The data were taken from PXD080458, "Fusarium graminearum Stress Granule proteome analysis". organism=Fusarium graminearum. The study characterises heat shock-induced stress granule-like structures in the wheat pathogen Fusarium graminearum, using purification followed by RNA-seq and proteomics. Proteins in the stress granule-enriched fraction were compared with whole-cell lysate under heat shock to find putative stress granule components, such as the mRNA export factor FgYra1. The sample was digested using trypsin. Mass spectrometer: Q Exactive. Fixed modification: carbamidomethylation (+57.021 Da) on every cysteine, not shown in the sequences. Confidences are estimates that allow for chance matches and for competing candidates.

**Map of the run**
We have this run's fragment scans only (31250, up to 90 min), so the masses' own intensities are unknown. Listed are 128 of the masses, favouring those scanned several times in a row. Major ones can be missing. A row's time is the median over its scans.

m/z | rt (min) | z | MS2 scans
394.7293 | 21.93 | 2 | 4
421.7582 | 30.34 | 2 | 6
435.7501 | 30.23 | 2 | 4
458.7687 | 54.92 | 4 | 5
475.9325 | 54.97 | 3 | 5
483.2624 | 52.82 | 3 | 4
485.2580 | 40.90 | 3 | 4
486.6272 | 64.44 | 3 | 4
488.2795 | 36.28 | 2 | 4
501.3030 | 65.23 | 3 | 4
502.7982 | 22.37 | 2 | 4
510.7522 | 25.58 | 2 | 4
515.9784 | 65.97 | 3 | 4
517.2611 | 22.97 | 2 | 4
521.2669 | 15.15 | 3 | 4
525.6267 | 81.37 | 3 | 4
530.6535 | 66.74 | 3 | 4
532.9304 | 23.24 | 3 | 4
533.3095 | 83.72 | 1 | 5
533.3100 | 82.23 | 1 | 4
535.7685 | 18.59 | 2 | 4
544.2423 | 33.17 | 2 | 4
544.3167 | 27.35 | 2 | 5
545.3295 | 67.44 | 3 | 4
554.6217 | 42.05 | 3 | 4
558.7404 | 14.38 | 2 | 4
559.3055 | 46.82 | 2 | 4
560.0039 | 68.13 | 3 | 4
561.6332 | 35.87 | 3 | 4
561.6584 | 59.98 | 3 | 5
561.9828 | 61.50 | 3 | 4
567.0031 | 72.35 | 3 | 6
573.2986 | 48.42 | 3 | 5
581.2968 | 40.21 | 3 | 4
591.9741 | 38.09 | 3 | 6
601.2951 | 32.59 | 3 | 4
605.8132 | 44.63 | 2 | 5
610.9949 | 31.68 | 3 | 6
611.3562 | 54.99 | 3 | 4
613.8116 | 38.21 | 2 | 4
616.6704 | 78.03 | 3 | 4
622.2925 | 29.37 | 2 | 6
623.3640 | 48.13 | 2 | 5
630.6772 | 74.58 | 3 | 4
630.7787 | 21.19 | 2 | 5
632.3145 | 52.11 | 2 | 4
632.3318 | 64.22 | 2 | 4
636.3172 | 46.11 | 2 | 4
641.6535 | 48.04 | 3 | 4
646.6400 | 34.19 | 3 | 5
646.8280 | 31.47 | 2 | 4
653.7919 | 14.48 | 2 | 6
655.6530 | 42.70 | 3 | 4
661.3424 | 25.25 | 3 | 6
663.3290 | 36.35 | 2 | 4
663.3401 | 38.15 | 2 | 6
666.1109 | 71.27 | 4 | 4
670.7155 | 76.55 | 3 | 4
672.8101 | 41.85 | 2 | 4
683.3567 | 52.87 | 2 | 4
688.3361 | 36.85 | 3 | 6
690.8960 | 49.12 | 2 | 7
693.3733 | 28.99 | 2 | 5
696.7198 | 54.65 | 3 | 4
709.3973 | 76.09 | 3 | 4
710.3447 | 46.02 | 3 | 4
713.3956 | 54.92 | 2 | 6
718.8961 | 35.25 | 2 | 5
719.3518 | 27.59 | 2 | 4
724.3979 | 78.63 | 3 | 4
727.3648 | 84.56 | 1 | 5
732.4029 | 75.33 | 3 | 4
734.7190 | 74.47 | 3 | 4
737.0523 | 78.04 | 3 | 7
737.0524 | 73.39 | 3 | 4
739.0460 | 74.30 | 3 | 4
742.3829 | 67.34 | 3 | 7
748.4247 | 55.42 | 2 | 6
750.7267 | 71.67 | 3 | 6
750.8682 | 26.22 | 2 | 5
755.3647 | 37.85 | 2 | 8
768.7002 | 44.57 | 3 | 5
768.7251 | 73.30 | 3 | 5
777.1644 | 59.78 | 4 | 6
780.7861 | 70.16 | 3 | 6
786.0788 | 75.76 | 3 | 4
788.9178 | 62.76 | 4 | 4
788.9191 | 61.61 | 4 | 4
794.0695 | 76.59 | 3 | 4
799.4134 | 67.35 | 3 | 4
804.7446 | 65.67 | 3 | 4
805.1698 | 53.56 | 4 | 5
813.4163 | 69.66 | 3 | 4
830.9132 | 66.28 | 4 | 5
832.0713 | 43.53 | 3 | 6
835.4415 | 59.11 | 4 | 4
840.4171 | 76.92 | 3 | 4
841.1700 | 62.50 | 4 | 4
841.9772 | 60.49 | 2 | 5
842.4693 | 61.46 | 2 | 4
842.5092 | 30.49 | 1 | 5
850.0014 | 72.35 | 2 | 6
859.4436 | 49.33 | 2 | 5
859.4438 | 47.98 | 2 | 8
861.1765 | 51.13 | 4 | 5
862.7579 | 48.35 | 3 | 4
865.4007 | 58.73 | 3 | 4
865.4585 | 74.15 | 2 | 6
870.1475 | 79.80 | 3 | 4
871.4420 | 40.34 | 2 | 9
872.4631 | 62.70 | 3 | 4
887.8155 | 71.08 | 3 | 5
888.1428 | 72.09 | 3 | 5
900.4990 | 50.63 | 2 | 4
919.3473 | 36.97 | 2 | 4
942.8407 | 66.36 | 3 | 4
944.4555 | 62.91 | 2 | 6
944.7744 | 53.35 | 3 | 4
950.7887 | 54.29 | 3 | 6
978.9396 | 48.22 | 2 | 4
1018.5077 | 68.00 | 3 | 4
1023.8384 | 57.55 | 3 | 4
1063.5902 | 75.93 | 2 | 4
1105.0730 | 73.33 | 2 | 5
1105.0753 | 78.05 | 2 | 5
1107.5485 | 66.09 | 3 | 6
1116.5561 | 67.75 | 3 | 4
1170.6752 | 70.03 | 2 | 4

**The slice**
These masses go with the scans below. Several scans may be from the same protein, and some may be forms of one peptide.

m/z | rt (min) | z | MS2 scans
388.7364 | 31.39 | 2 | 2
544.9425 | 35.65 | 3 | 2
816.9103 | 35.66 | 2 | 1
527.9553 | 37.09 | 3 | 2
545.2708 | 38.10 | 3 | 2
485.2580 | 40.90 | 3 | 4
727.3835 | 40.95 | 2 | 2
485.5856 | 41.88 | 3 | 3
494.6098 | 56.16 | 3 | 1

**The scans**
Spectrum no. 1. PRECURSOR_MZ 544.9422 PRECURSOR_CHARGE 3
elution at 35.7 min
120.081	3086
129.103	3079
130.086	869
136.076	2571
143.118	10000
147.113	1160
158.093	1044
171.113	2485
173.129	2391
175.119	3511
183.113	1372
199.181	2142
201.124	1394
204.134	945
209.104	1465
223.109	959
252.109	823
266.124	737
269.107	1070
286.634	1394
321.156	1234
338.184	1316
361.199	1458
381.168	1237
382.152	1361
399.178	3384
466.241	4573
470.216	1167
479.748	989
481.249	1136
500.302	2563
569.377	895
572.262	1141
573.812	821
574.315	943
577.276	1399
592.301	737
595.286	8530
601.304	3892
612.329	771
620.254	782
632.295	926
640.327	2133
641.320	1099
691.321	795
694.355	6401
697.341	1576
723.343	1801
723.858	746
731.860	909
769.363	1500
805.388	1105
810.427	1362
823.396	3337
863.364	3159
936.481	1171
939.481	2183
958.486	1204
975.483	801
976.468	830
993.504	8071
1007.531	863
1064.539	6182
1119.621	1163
Plausible peptides:
1. AVFNHAGLEVEQYR [confident, 99%]
Protein: Aspartate aminotransferase (FUG_LOCUS296850, A0A4U9FAG3, Gibberella zeae)
Peaks accounted for: 175.12 -> y1, 338.18 -> y2, 466.24 -> y3, 595.29 -> y4, 694.36 -> y5, 823.40 -> y6, 936.48 -> y7, 993.50 -> y8, 1064.54 -> y9, 601.30 -> y10^2, 731.86 -> y12^2, 171.11 -> b2, 640.33 -> b6, 697.34 -> b7, 810.43 -> b8, 158.09 -> y1-NH3, 321.16 -> y2-NH3, 577.28 -> y4-H2O, 805.39 -> y6-H2O, 975.48 -> y8-H2O, 976.47 -> y8-NH3, 592.30 -> y10-H2O^2, 723.34 -> y12-NH3^2, 143.12 -> a2, 612.33 -> a6, 209.10 -> int HA, 252.11 -> int NH, 266.12 -> int HAG, 399.18 -> int FNH, 470.22 -> int FNHA, 120.08 -> immonium F, 136.08 -> immonium Y

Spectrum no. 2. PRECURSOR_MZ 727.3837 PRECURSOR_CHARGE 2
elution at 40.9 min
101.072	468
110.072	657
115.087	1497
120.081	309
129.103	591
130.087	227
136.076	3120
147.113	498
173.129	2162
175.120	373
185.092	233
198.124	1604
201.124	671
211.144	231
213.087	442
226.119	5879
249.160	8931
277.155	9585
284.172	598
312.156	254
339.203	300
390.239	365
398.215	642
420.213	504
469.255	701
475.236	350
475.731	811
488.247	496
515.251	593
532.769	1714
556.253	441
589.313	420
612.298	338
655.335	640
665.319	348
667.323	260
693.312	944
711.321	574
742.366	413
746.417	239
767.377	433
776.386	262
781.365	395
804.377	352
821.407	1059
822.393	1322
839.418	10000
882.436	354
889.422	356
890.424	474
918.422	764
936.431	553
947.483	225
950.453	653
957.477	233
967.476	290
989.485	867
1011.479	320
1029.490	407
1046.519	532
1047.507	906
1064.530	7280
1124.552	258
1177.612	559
Plausible peptides:
1. IYIPQPSWANHK [confident, 99%]
Protein: Aspartate aminotransferase (FUG_LOCUS296850, A0A4U9FAG3, Gibberella zeae)
Peaks accounted for: 147.11 -> y1, 284.17 -> y2, 398.22 -> y3, 469.26 -> y4, 655.34 -> y5, 742.37 -> y6, 839.42 -> y7, 420.21 -> y7^2, 967.48 -> y8, 1064.53 -> y9, 532.77 -> y9^2, 1177.61 -> y10, 589.31 -> y10^2, 277.16 -> b2, 390.24 -> b3, 129.10 -> y1-H2O, 130.09 -> y1-NH3, 821.41 -> y7-H2O, 822.39 -> y7-NH3, 950.45 -> y8-NH3, 475.24 -> y8-H2O^2, 475.73 -> y8-NH3^2, 1046.52 -> y9-H2O, 1047.51 -> y9-NH3, 249.16 -> a2, 185.09 -> int PS, 198.12 -> int PQ-CO, 211.14 -> int IP, 226.12 -> int PQ, 339.20 -> int IPQ, 556.25 -> int PSWAN, 667.32 -> int PQPSWA, 693.31 -> int PSWANH, 101.07 -> immonium Q, 110.07 -> immonium H, 136.08 -> immonium Y

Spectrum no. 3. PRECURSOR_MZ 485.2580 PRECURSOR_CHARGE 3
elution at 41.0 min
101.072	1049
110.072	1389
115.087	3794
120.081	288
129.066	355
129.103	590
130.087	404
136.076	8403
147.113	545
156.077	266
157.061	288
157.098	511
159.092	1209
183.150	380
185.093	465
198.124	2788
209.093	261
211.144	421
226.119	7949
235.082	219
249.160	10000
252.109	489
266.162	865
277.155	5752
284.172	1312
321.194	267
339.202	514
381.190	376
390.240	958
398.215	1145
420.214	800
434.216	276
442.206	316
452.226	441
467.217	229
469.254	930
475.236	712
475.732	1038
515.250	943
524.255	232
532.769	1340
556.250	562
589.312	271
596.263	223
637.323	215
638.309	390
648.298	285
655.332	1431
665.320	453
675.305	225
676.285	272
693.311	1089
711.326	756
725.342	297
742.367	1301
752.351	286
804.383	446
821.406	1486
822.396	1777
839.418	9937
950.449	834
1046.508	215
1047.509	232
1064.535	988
Same neutral mass as scan 2, in a different charge state and at about the same time. The peaks in common include scan 2's y4, y5, y6, y7, y7^2, y9, y9^2 and y10^2.
Plausible peptides:
1. IYIPQPSWANHK [confident, 99%]
Protein: Aspartate aminotransferase (FUG_LOCUS296850, A0A4U9FAG3, Gibberella zeae)
Peaks accounted for: 147.11 -> y1, 284.17 -> y2, 398.22 -> y3, 469.25 -> y4, 655.33 -> y5, 742.37 -> y6, 839.42 -> y7, 420.21 -> y7^2, 1064.54 -> y9, 532.77 -> y9^2, 589.31 -> y10^2, 277.16 -> b2, 390.24 -> b3, 129.10 -> y1-H2O, 130.09 -> y1-NH3, 266.16 -> y2-H2O, 381.19 -> y3-NH3, 452.23 -> y4-NH3, 638.31 -> y5-NH3, 725.34 -> y6-NH3, 821.41 -> y7-H2O, 822.40 -> y7-NH3, 950.45 -> y8-NH3, 475.24 -> y8-H2O^2, 475.73 -> y8-NH3^2, 1047.51 -> y9-NH3, 524.26 -> y9-NH3^2, 249.16 -> a2, 157.10 -> int PS-CO, 183.15 -> int IP-CO, 185.09 -> int PS, 198.12 -> int PQ-CO, 211.14 -> int IP, 226.12 -> int PQ, 252.11 -> int NH, 339.20 -> int IPQ, 556.25 -> int PSWAN, 693.31 -> int PSWANH, 101.07 -> immonium Q, 110.07 -> immonium H, 136.08 -> immonium Y, 159.09 -> immonium W

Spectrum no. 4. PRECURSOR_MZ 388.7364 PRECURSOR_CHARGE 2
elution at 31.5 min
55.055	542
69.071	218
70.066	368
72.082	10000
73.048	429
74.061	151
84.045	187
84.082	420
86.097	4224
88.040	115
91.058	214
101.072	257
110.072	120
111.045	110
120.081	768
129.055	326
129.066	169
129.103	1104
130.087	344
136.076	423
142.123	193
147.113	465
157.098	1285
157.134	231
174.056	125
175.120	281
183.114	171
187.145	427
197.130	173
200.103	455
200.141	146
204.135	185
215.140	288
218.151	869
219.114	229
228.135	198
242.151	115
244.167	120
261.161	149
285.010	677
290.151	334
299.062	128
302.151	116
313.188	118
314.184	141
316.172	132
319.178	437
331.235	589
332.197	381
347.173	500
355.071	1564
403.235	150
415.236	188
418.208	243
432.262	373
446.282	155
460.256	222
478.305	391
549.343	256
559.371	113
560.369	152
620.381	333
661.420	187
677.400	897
Plausible peptides:
1. VGAAFLAK [confident, 99%]
Protein: Aspartate aminotransferase (FUG_LOCUS296850, A0A4U9FAG3, Gibberella zeae)
Peaks accounted for: 147.11 -> y1, 218.15 -> y2, 331.24 -> y3, 478.31 -> y4, 549.34 -> y5, 620.38 -> y6, 677.40 -> y7, 157.10 -> b2, 228.14 -> b3, 130.09 -> y1-NH3, 129.10 -> a2, 200.14 -> a3, 101.07 -> int GA-CO, 129.07 -> int GA, 200.10 -> int GAA, 219.11 -> int AF, 261.16 -> int FL, 290.15 -> int AAF, 332.20 -> int AFL, 347.17 -> int GAAF, 403.24 -> int AAFL, 72.08 -> immonium V, 84.08 -> immonium K-NH3, 86.10 -> immonium L/I, 120.08 -> immonium F

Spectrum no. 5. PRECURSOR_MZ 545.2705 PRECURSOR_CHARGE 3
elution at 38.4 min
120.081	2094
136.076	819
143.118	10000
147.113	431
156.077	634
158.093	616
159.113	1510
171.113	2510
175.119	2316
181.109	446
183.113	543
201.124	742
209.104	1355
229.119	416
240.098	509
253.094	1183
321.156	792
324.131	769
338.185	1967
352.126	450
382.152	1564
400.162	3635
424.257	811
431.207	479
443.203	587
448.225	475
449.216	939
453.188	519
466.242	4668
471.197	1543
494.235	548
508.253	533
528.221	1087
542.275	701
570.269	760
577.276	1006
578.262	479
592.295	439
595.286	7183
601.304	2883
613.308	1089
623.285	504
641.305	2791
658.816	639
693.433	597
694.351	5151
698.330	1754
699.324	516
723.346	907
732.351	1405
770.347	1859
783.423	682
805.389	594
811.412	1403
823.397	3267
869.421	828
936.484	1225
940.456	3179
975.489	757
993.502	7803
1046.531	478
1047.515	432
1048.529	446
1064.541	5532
Compared with scan 1, the neutral mass is about 0.98 Da heavier. The peaks in common include that scan's y3, y4, y5, y6, y7, y8, y9 and y10^2. Moved by the same mass, divided by the ion's charge: that scan's b6 to 641.31, b7 to 698.33, b8 to 811.41, y12^2 to 732.35.
Plausible peptides:
1. AVFN[+0.9840]HAGLEVEQYR [confident, 99%]
Protein: Aspartate aminotransferase (FUG_LOCUS296850, A0A4U9FAG3, Gibberella zeae)
Peaks accounted for: 175.12 -> y1, 338.19 -> y2, 466.24 -> y3, 595.29 -> y4, 694.35 -> y5, 823.40 -> y6, 936.48 -> y7, 993.50 -> y8, 1064.54 -> y9, 601.30 -> y10^2, 658.82 -> y11^2, 732.35 -> y12^2, 171.11 -> b2, 570.27 -> b5, 641.31 -> b6, 321.16 -> b6^2, 698.33 -> b7, 811.41 -> b8, 940.46 -> b9, 158.09 -> y1-NH3, 449.22 -> y3-NH3, 577.28 -> y4-H2O, 578.26 -> y4-NH3, 805.39 -> y6-H2O, 975.49 -> y8-H2O, 1046.53 -> y9-H2O, 1047.52 -> y9-NH3, 592.30 -> y10-H2O^2, 723.35 -> y12-H2O^2, 143.12 -> a2, 542.28 -> a5, 613.31 -> a6, 783.42 -> a8, 181.11 -> int HA-CO, 201.12 -> int EV-CO, 209.10 -> int HA, 229.12 -> int EV, 253.09 -> int N[+0.9840]H, 324.13 -> int N[+0.9840]HA, 400.16 -> int FN[+0.9840]H, 471.20 -> int FN[+0.9840]HA, 120.08 -> immonium F, 136.08 -> immonium Y

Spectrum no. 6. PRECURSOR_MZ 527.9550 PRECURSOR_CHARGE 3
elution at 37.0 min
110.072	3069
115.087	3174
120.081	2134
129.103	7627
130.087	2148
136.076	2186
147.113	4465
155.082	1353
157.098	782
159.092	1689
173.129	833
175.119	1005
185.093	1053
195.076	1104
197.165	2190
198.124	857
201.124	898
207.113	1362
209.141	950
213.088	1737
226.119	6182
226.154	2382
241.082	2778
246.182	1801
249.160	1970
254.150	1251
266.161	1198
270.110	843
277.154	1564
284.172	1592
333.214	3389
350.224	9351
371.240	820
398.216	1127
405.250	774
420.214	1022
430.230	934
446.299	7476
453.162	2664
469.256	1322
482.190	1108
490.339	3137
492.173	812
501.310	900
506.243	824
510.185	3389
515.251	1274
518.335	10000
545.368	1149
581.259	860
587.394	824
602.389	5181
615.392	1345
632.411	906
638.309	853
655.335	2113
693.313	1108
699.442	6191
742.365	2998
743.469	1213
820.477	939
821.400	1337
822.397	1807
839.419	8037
Relative to scan 2, the neutral mass is about 128.09 Da heavier. Shared peaks include that scan's y1, y2, y3, y4, y5, y6, y7 and y7^2. Shifted by that mass: scan 2's b2 to 405.25 (b3 here), b3 to 518.34 (b4 here).
Plausible peptides:
1. KIYIPQPSWANHK [confident, 99%]
Protein: Aspartate aminotransferase (FUG_LOCUS296850, A0A4U9FAG3, Gibberella zeae)
Peaks accounted for: 147.11 -> y1, 284.17 -> y2, 398.22 -> y3, 469.26 -> y4, 655.34 -> y5, 742.37 -> y6, 839.42 -> y7, 420.21 -> y7^2, 405.25 -> b3, 518.34 -> b4, 615.39 -> b5, 129.10 -> y1-H2O, 130.09 -> y1-NH3, 266.16 -> y2-H2O, 638.31 -> y5-NH3, 821.40 -> y7-H2O, 822.40 -> y7-NH3, 501.31 -> b4-NH3, 490.34 -> a4, 587.39 -> a5, 693.31 -> int PSWANH, 110.07 -> immonium H, 136.08 -> immonium Y, 159.09 -> immonium W

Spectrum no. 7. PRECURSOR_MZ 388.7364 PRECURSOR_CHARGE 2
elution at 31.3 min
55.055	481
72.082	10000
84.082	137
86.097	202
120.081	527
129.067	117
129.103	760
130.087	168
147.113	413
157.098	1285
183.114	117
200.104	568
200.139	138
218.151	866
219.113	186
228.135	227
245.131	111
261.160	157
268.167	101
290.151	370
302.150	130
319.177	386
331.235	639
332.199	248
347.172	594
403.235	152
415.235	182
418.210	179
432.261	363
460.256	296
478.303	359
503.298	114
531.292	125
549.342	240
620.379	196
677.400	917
The same precursor as scan 4 and at about the same time. The peaks in common include scan 4's b3, y1, y2, y3, y4, y5, y6 and y7.
Plausible peptides:
1. VGAAFLAK [confident, 99%]
Protein: Aspartate aminotransferase (FUG_LOCUS296850, A0A4U9FAG3, Gibberella zeae)
Peaks accounted for: 147.11 -> y1, 218.15 -> y2, 331.24 -> y3, 478.30 -> y4, 549.34 -> y5, 620.38 -> y6, 677.40 -> y7, 157.10 -> b2, 228.14 -> b3, 130.09 -> y1-NH3, 129.10 -> a2, 200.14 -> a3, 129.07 -> int GA, 200.10 -> int GAA, 219.11 -> int AF, 261.16 -> int FL, 290.15 -> int AAF, 332.20 -> int AFL, 347.17 -> int GAAF, 403.24 -> int AAFL, 72.08 -> immonium V, 84.08 -> immonium K-NH3, 86.10 -> immonium L/I, 120.08 -> immonium F

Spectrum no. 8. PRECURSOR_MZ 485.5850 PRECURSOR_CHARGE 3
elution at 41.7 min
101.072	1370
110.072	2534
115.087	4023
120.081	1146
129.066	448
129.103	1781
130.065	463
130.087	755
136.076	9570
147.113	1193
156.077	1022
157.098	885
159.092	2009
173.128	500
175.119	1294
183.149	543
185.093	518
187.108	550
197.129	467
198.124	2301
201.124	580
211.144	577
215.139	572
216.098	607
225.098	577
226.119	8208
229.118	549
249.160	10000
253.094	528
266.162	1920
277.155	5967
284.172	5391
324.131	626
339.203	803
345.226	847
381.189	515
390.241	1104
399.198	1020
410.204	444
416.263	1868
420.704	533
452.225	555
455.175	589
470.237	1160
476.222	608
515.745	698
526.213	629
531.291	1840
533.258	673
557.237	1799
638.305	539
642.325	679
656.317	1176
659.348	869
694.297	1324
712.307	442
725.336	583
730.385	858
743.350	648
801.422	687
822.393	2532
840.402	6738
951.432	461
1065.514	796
Compared with scan 2, this peptide measures about 0.98 Da heavier. The peaks in common include that scan's b2, b3, y1 and y2. Moved by the same mass: that scan's y3 to 399.20, y4 to 470.24, y5 to 656.32, y6 to 743.35, y7 to 840.40.
Plausible peptides:
1. IYIPQPSWAN[+0.9840]HK [confident, 99%]
Protein: Aspartate aminotransferase (FUG_LOCUS296850, A0A4U9FAG3, Gibberella zeae)
Peaks accounted for: 147.11 -> y1, 284.17 -> y2, 399.20 -> y3, 470.24 -> y4, 656.32 -> y5, 743.35 -> y6, 840.40 -> y7, 420.70 -> y7^2, 1065.51 -> y9, 533.26 -> y9^2, 277.16 -> b2, 390.24 -> b3, 129.10 -> y1-H2O, 130.09 -> y1-NH3, 266.16 -> y2-H2O, 381.19 -> y3-H2O, 452.23 -> y4-H2O, 725.34 -> y6-H2O, 822.39 -> y7-H2O, 951.43 -> y8-NH3, 476.22 -> y8-NH3^2, 249.16 -> a2, 157.10 -> int PS-CO, 183.15 -> int IP-CO, 185.09 -> int PS, 198.12 -> int PQ-CO, 211.14 -> int IP, 225.10 -> int N[+0.9840]H-CO, 226.12 -> int PQ, 253.09 -> int N[+0.9840]H, 324.13 -> int AN[+0.9840]H, 339.20 -> int IPQ, 410.20 -> int PQPS, 557.24 -> int PSWAN[+0.9840], 694.30 -> int PSWAN[+0.9840]H, 101.07 -> immonium Q, 110.07 -> immonium H, 136.08 -> immonium Y, 159.09 -> immonium W

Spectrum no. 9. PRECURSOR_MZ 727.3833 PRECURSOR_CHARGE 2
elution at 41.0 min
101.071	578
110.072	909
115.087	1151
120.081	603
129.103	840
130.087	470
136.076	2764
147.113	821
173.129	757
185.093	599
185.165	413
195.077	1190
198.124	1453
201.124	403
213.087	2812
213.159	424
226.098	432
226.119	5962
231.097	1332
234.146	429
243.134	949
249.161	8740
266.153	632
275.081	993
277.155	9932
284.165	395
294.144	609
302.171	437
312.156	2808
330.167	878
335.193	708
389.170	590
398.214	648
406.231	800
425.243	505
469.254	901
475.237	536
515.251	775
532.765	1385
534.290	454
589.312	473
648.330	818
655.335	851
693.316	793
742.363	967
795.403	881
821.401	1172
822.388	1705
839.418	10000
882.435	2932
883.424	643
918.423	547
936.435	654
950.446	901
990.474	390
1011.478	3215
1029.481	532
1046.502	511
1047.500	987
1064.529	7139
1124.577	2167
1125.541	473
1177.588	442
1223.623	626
Same neutral mass as scan 3, at another charge and at about the same time. Shared peaks include scan 3's y3, y4, y5, y6, y7, y9, y9^2 and y10^2.
Plausible peptides:
1. IYIPQPSWANHK [confident, 99%]
Protein: Aspartate aminotransferase (FUG_LOCUS296850, A0A4U9FAG3, Gibberella zeae)
Peaks accounted for: 147.11 -> y1, 398.21 -> y3, 469.25 -> y4, 655.34 -> y5, 742.36 -> y6, 839.42 -> y7, 1064.53 -> y9, 532.77 -> y9^2, 589.31 -> y10^2, 277.16 -> b2, 129.10 -> y1-H2O, 130.09 -> y1-NH3, 821.40 -> y7-H2O, 822.39 -> y7-NH3, 950.45 -> y8-NH3, 475.24 -> y8-H2O^2, 1047.50 -> y9-NH3, 249.16 -> a2, 185.09 -> int PS, 198.12 -> int PQ-CO, 226.12 -> int PQ, 693.32 -> int PSWANH, 101.07 -> immonium Q, 110.07 -> immonium H, 136.08 -> immonium Y
Likely interfering peptide: ETVLESFNQATSK/2 at m/z 727.36, with 231.10 -> b2, 234.15 -> y2, 330.17 -> b3, 335.19 -> y3, 406.23 -> y4, 534.29 -> y5, 648.33 -> y6, 795.40 -> y7, 882.44 -> y8, 1011.48 -> y9, 1223.62 -> y11

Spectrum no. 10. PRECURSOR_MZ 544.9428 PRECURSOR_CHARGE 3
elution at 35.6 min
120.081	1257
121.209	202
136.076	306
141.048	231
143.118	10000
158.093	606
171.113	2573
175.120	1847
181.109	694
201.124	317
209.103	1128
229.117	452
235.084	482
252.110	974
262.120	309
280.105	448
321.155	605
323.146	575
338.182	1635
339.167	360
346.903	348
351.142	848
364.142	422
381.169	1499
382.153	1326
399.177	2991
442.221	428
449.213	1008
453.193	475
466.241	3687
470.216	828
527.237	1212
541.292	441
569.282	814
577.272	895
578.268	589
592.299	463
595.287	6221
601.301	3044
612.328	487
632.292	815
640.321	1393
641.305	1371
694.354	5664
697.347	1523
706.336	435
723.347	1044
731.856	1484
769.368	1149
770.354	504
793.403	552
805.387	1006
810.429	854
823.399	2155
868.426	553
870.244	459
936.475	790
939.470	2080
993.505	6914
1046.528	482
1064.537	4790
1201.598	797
The same precursor as scan 1 and at about the same time. The peaks in common include scan 1's y4, y5, y6, y7, y8, y9, y10^2 and y12^2.
Plausible peptides:
1. AVFNHAGLEVEQYR [confident, 99%]
Protein: Aspartate aminotransferase (FUG_LOCUS296850, A0A4U9FAG3, Gibberella zeae)
Peaks accounted for: 175.12 -> y1, 338.18 -> y2, 466.24 -> y3, 595.29 -> y4, 694.35 -> y5, 823.40 -> y6, 936.48 -> y7, 993.51 -> y8, 1064.54 -> y9, 1201.60 -> y10, 601.30 -> y10^2, 731.86 -> y12^2, 171.11 -> b2, 569.28 -> b5, 640.32 -> b6, 697.35 -> b7, 810.43 -> b8, 939.47 -> b9, 158.09 -> y1-NH3, 321.16 -> y2-NH3, 449.21 -> y3-NH3, 577.27 -> y4-H2O, 339.17 -> y5-NH3^2, 805.39 -> y6-H2O, 1046.53 -> y9-H2O, 592.30 -> y10-H2O^2, 723.35 -> y12-NH3^2, 793.40 -> b8-NH3, 143.12 -> a2, 541.29 -> a5, 612.33 -> a6, 181.11 -> int HA-CO, 201.12 -> int EV-CO, 209.10 -> int HA, 229.12 -> int EV, 252.11 -> int NH, 262.12 -> int FN, 323.15 -> int NHA, 399.18 -> int FNH, 470.22 -> int FNHA, 120.08 -> immonium F, 136.08 -> immonium Y

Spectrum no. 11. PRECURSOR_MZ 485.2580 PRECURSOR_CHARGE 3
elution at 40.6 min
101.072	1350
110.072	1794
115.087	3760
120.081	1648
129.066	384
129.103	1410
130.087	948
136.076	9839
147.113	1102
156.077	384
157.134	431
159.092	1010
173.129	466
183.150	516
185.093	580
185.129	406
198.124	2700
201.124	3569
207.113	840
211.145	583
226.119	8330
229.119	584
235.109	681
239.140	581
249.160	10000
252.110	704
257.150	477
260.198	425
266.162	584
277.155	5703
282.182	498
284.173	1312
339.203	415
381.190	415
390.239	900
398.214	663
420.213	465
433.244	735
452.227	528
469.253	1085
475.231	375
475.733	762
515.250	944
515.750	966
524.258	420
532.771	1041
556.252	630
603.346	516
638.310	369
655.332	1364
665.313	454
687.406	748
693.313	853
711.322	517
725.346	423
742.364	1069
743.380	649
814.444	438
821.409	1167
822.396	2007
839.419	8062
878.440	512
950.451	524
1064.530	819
The same precursor as scan 3 and at about the same time. Recurring here: scan 3's y3, y4, y5, y6, y7, y7^2, y9 and y9^2.
Plausible peptides:
1. IYIPQPSWANHK [confident, 99%]
Protein: Aspartate aminotransferase (FUG_LOCUS296850, A0A4U9FAG3, Gibberella zeae)
Peaks accounted for: 147.11 -> y1, 284.17 -> y2, 398.21 -> y3, 469.25 -> y4, 655.33 -> y5, 742.36 -> y6, 839.42 -> y7, 420.21 -> y7^2, 1064.53 -> y9, 532.77 -> y9^2, 277.16 -> b2, 390.24 -> b3, 129.10 -> y1-H2O, 130.09 -> y1-NH3, 266.16 -> y2-H2O, 381.19 -> y3-NH3, 452.23 -> y4-NH3, 638.31 -> y5-NH3, 821.41 -> y7-H2O, 822.40 -> y7-NH3, 950.45 -> y8-NH3, 475.73 -> y8-NH3^2, 524.26 -> y9-NH3^2, 249.16 -> a2, 183.15 -> int IP-CO, 185.09 -> int PS, 198.12 -> int PQ-CO, 211.15 -> int IP, 226.12 -> int PQ, 252.11 -> int NH, 339.20 -> int IPQ, 556.25 -> int PSWAN, 693.31 -> int PSWANH, 101.07 -> immonium Q, 110.07 -> immonium H, 136.08 -> immonium Y, 159.09 -> immonium W

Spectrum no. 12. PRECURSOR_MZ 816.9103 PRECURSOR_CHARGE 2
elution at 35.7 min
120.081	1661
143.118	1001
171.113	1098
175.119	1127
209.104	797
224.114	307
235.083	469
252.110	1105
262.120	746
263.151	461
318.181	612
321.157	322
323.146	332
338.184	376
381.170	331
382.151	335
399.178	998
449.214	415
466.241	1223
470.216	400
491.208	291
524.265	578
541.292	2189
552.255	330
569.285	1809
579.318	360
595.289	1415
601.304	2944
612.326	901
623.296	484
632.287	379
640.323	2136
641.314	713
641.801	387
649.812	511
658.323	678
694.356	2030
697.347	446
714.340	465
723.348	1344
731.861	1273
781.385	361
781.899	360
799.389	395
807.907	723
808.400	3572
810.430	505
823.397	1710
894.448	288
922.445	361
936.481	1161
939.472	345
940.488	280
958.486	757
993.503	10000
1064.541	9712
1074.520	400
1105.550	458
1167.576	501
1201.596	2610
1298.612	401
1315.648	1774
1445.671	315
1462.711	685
Same neutral mass as scan 10, in a different charge state and at about the same time. Shared peaks include that scan's y5, y6, y7, y8, y9, y10, y10^2 and y12^2.
Plausible peptides:
1. AVFNHAGLEVEQYR [confident, 99%]
Protein: Aspartate aminotransferase (FUG_LOCUS296850, A0A4U9FAG3, Gibberella zeae)
Peaks accounted for: 175.12 -> y1, 338.18 -> y2, 466.24 -> y3, 595.29 -> y4, 694.36 -> y5, 823.40 -> y6, 936.48 -> y7, 993.50 -> y8, 1064.54 -> y9, 1201.60 -> y10, 601.30 -> y10^2, 1315.65 -> y11, 658.32 -> y11^2, 1462.71 -> y12, 731.86 -> y12^2, 171.11 -> b2, 318.18 -> b3, 569.29 -> b5, 640.32 -> b6, 697.35 -> b7, 810.43 -> b8, 939.47 -> b9, 1167.58 -> b11, 321.16 -> y2-NH3, 449.21 -> y3-NH3, 524.27 -> y9-NH3^2, 1298.61 -> y11-NH3, 649.81 -> y11-NH3^2, 1445.67 -> y12-NH3, 723.35 -> y12-NH3^2, 552.26 -> b5-NH3, 623.30 -> b6-NH3, 922.45 -> b9-NH3, 143.12 -> a2, 541.29 -> a5, 612.33 -> a6, 807.91 -> precursor-H2O^2, 808.40 -> precursor-NH3^2, 209.10 -> int HA, 224.11 -> int NH-CO, 252.11 -> int NH, 262.12 -> int FN, 323.15 -> int NHA, 399.18 -> int FNH, 470.22 -> int FNHA, 120.08 -> immonium F

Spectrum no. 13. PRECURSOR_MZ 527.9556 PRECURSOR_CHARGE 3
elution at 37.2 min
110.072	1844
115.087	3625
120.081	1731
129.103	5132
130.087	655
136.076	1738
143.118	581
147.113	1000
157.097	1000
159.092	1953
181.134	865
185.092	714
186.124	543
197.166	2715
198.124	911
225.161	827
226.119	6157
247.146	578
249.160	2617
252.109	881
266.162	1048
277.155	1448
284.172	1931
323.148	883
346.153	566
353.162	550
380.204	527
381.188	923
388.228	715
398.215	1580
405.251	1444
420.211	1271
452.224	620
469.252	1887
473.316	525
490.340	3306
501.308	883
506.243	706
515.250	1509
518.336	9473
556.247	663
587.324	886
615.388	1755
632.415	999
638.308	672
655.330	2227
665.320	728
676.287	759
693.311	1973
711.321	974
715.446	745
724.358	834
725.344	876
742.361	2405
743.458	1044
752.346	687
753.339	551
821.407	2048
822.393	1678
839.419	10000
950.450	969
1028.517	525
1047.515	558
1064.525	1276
Same precursor as scan 6 and at about the same time. The peaks in common include that scan's y1, y2, y3, y4, y5, y6, y7 and y7^2.
Plausible peptides:
1. KIYIPQPSWANHK [confident, 99%]
Protein: Aspartate aminotransferase (FUG_LOCUS296850, A0A4U9FAG3, Gibberella zeae)
Peaks accounted for: 147.11 -> y1, 284.17 -> y2, 398.22 -> y3, 469.25 -> y4, 655.33 -> y5, 742.36 -> y6, 839.42 -> y7, 420.21 -> y7^2, 1064.53 -> y9, 405.25 -> b3, 518.34 -> b4, 615.39 -> b5, 129.10 -> y1-H2O, 130.09 -> y1-NH3, 266.16 -> y2-H2O, 380.20 -> y3-H2O, 381.19 -> y3-NH3, 452.22 -> y4-NH3, 638.31 -> y5-NH3, 724.36 -> y6-H2O, 725.34 -> y6-NH3, 821.41 -> y7-H2O, 822.39 -> y7-NH3, 950.45 -> y8-NH3, 1047.52 -> y9-NH3, 225.16 -> b2-NH3, 388.23 -> b3-NH3, 501.31 -> b4-NH3, 490.34 -> a4, 157.10 -> int PS-CO, 185.09 -> int PS, 198.12 -> int PQ-CO, 226.12 -> int PQ, 249.16 -> int IY-CO, 252.11 -> int NH, 277.16 -> int IY, 323.15 -> int ANH, 693.31 -> int PSWANH, 110.07 -> immonium H, 136.08 -> immonium Y, 159.09 -> immonium W

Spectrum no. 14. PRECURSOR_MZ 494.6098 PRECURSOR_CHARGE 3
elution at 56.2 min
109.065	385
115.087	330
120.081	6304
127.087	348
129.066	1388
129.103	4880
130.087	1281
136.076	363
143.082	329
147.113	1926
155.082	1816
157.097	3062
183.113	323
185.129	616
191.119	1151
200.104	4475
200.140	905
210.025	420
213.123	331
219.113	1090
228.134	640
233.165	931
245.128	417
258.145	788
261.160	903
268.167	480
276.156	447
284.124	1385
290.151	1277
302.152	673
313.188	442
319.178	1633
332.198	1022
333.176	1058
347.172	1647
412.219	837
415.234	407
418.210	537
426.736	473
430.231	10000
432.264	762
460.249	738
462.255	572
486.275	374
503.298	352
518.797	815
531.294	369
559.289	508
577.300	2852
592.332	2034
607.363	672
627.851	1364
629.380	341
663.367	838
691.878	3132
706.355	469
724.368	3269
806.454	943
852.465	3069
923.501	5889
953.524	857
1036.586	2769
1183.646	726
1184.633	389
Relative to scan 4, this peptide measures about 705.35 Da heavier. Shared peaks include that scan's b2, b3 and y1. Moved by the same mass: that scan's y2 to 923.50 (y8 here), y3 to 1036.59 (y9 here), y4 to 1183.65 (y10 here).
Plausible peptides:
1. VGAAFLAKFFPGEK [confident, 99%]
Protein: Aspartate aminotransferase (FUG_LOCUS296850, A0A4U9FAG3, Gibberella zeae)
Peaks accounted for: 147.11 -> y1, 276.16 -> y2, 333.18 -> y3, 430.23 -> y4, 577.30 -> y5, 724.37 -> y6, 852.47 -> y7, 426.74 -> y7^2, 923.50 -> y8, 462.26 -> y8^2, 1036.59 -> y9, 518.80 -> y9^2, 1183.65 -> y10, 592.33 -> y10^2, 627.85 -> y11^2, 663.37 -> y12^2, 691.88 -> y13^2, 157.10 -> b2, 228.13 -> b3, 130.09 -> y1-NH3, 258.15 -> y2-H2O, 412.22 -> y4-H2O, 559.29 -> y5-H2O, 706.36 -> y6-H2O, 129.10 -> a2, 200.14 -> a3, 115.09 -> int AA-CO, 127.09 -> int PG-CO, 129.07 -> int GA, 143.08 -> int AA, 155.08 -> int PG, 185.13 -> int LA, 191.12 -> int AF-CO, 200.10 -> int GAA, 219.11 -> int AF, 233.17 -> int FL-CO, 245.13 -> int FP, 261.16 -> int FL, 284.12 -> int PGE, 290.15 -> int AAF, 302.15 -> int FPG, 332.20 -> int AFL, 347.17 -> int GAAF, 120.08 -> immonium F

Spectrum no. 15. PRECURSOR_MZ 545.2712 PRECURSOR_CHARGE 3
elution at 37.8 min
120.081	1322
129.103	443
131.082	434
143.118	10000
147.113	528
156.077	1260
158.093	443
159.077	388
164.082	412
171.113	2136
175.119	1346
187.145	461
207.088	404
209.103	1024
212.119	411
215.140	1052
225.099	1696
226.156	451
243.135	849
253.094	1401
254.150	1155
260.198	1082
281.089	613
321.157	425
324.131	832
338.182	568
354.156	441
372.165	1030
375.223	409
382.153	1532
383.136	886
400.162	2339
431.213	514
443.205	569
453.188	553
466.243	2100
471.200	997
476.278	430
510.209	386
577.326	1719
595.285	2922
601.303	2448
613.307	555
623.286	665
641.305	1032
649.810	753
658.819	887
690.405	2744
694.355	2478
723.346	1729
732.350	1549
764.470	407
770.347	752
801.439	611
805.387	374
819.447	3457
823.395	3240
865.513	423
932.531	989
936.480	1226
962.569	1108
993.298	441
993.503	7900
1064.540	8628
The same precursor as scan 5. Recurring here: that scan's y5, y6, y7, y8, y9, y10^2, y11^2 and y12^2.
Plausible peptides:
1. AVFN[+0.9840]HAGLEVEQYR [confident, 99%]
Protein: Aspartate aminotransferase (FUG_LOCUS296850, A0A4U9FAG3, Gibberella zeae)
Peaks accounted for: 175.12 -> y1, 338.18 -> y2, 466.24 -> y3, 595.29 -> y4, 694.36 -> y5, 823.40 -> y6, 936.48 -> y7, 993.50 -> y8, 1064.54 -> y9, 601.30 -> y10^2, 658.82 -> y11^2, 732.35 -> y12^2, 171.11 -> b2, 641.31 -> b6, 321.16 -> b6^2, 158.09 -> y1-NH3, 805.39 -> y6-H2O, 649.81 -> y11-H2O^2, 723.35 -> y12-H2O^2, 143.12 -> a2, 613.31 -> a6, 209.10 -> int HA, 215.14 -> int LE-CO, 225.10 -> int N[+0.9840]H-CO, 243.14 -> int LE, 253.09 -> int N[+0.9840]H, 324.13 -> int N[+0.9840]HA, 400.16 -> int FN[+0.9840]H, 471.20 -> int FN[+0.9840]HA, 120.08 -> immonium F

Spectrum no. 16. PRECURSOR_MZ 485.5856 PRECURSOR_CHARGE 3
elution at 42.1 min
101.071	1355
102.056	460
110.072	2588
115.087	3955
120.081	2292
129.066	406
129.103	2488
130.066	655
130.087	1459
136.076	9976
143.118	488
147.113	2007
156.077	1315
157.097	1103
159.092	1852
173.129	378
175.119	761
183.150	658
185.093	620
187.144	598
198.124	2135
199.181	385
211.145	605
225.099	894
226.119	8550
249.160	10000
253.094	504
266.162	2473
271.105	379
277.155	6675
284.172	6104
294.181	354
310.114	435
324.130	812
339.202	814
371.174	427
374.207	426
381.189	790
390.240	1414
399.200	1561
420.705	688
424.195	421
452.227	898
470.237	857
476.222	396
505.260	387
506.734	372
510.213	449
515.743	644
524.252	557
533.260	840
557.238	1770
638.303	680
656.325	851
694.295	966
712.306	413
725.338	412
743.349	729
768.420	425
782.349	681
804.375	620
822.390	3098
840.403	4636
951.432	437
Same precursor as scan 8 and at about the same time. Shared peaks include scan 8's y1, y2, y3, y4, y6, y7, y7^2 and y9^2.
Plausible peptides:
1. IYIPQPSWAN[+0.9840]HK [confident, 99%]
Protein: Aspartate aminotransferase (FUG_LOCUS296850, A0A4U9FAG3, Gibberella zeae)
Peaks accounted for: 147.11 -> y1, 284.17 -> y2, 399.20 -> y3, 470.24 -> y4, 743.35 -> y6, 840.40 -> y7, 420.71 -> y7^2, 533.26 -> y9^2, 277.16 -> b2, 390.24 -> b3, 129.10 -> y1-H2O, 130.09 -> y1-NH3, 266.16 -> y2-H2O, 381.19 -> y3-H2O, 452.23 -> y4-H2O, 725.34 -> y6-H2O, 822.39 -> y7-H2O, 951.43 -> y8-NH3, 476.22 -> y8-NH3^2, 524.25 -> y9-H2O^2, 249.16 -> a2, 157.10 -> int PS-CO, 183.15 -> int IP-CO, 185.09 -> int PS, 198.12 -> int PQ-CO, 211.15 -> int IP, 225.10 -> int N[+0.9840]H-CO, 226.12 -> int PQ, 253.09 -> int N[+0.9840]H, 324.13 -> int AN[+0.9840]H, 339.20 -> int IPQ, 371.17 -> int PSW, 374.21 -> int YIP, 510.21 -> int WAN[+0.9840]H, 557.24 -> int PSWAN[+0.9840], 694.30 -> int PSWAN[+0.9840]H, 101.07 -> immonium Q, 110.07 -> immonium H, 136.08 -> immonium Y, 159.09 -> immonium W

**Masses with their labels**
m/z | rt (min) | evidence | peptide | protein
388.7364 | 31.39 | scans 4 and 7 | VGAAFLAK | Aspartate aminotransferase (A0A4U9FAG3)
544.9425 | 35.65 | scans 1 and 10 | AVFNHAGLEVEQYR | Aspartate aminotransferase (A0A4U9FAG3)
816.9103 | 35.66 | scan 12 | AVFNHAGLEVEQYR | Aspartate aminotransferase (A0A4U9FAG3)
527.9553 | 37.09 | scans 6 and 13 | KIYIPQPSWANHK | Aspartate aminotransferase (A0A4U9FAG3)
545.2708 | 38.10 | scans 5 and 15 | AVFN[+0.9840]HAGLEVEQYR | Aspartate aminotransferase (A0A4U9FAG3)
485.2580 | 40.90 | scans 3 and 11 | IYIPQPSWANHK | Aspartate aminotransferase (A0A4U9FAG3)
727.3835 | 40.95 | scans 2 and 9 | IYIPQPSWANHK | Aspartate aminotransferase (A0A4U9FAG3)
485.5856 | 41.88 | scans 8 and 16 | IYIPQPSWAN[+0.9840]HK | Aspartate aminotransferase (A0A4U9FAG3)
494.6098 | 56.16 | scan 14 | VGAAFLAKFFPGEK | Aspartate aminotransferase (A0A4U9FAG3)

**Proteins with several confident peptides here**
- Scans 1, 2, 3, 4, 5, 6, 7, 8, 9, 10, 11, 12, 13, 14, 15 and 16: 5 peptides of Aspartate aminotransferase (FUG_LOCUS296850, A0A4U9FAG3, Gibberella zeae). These scans cover residues 132-172 of its 422 residues.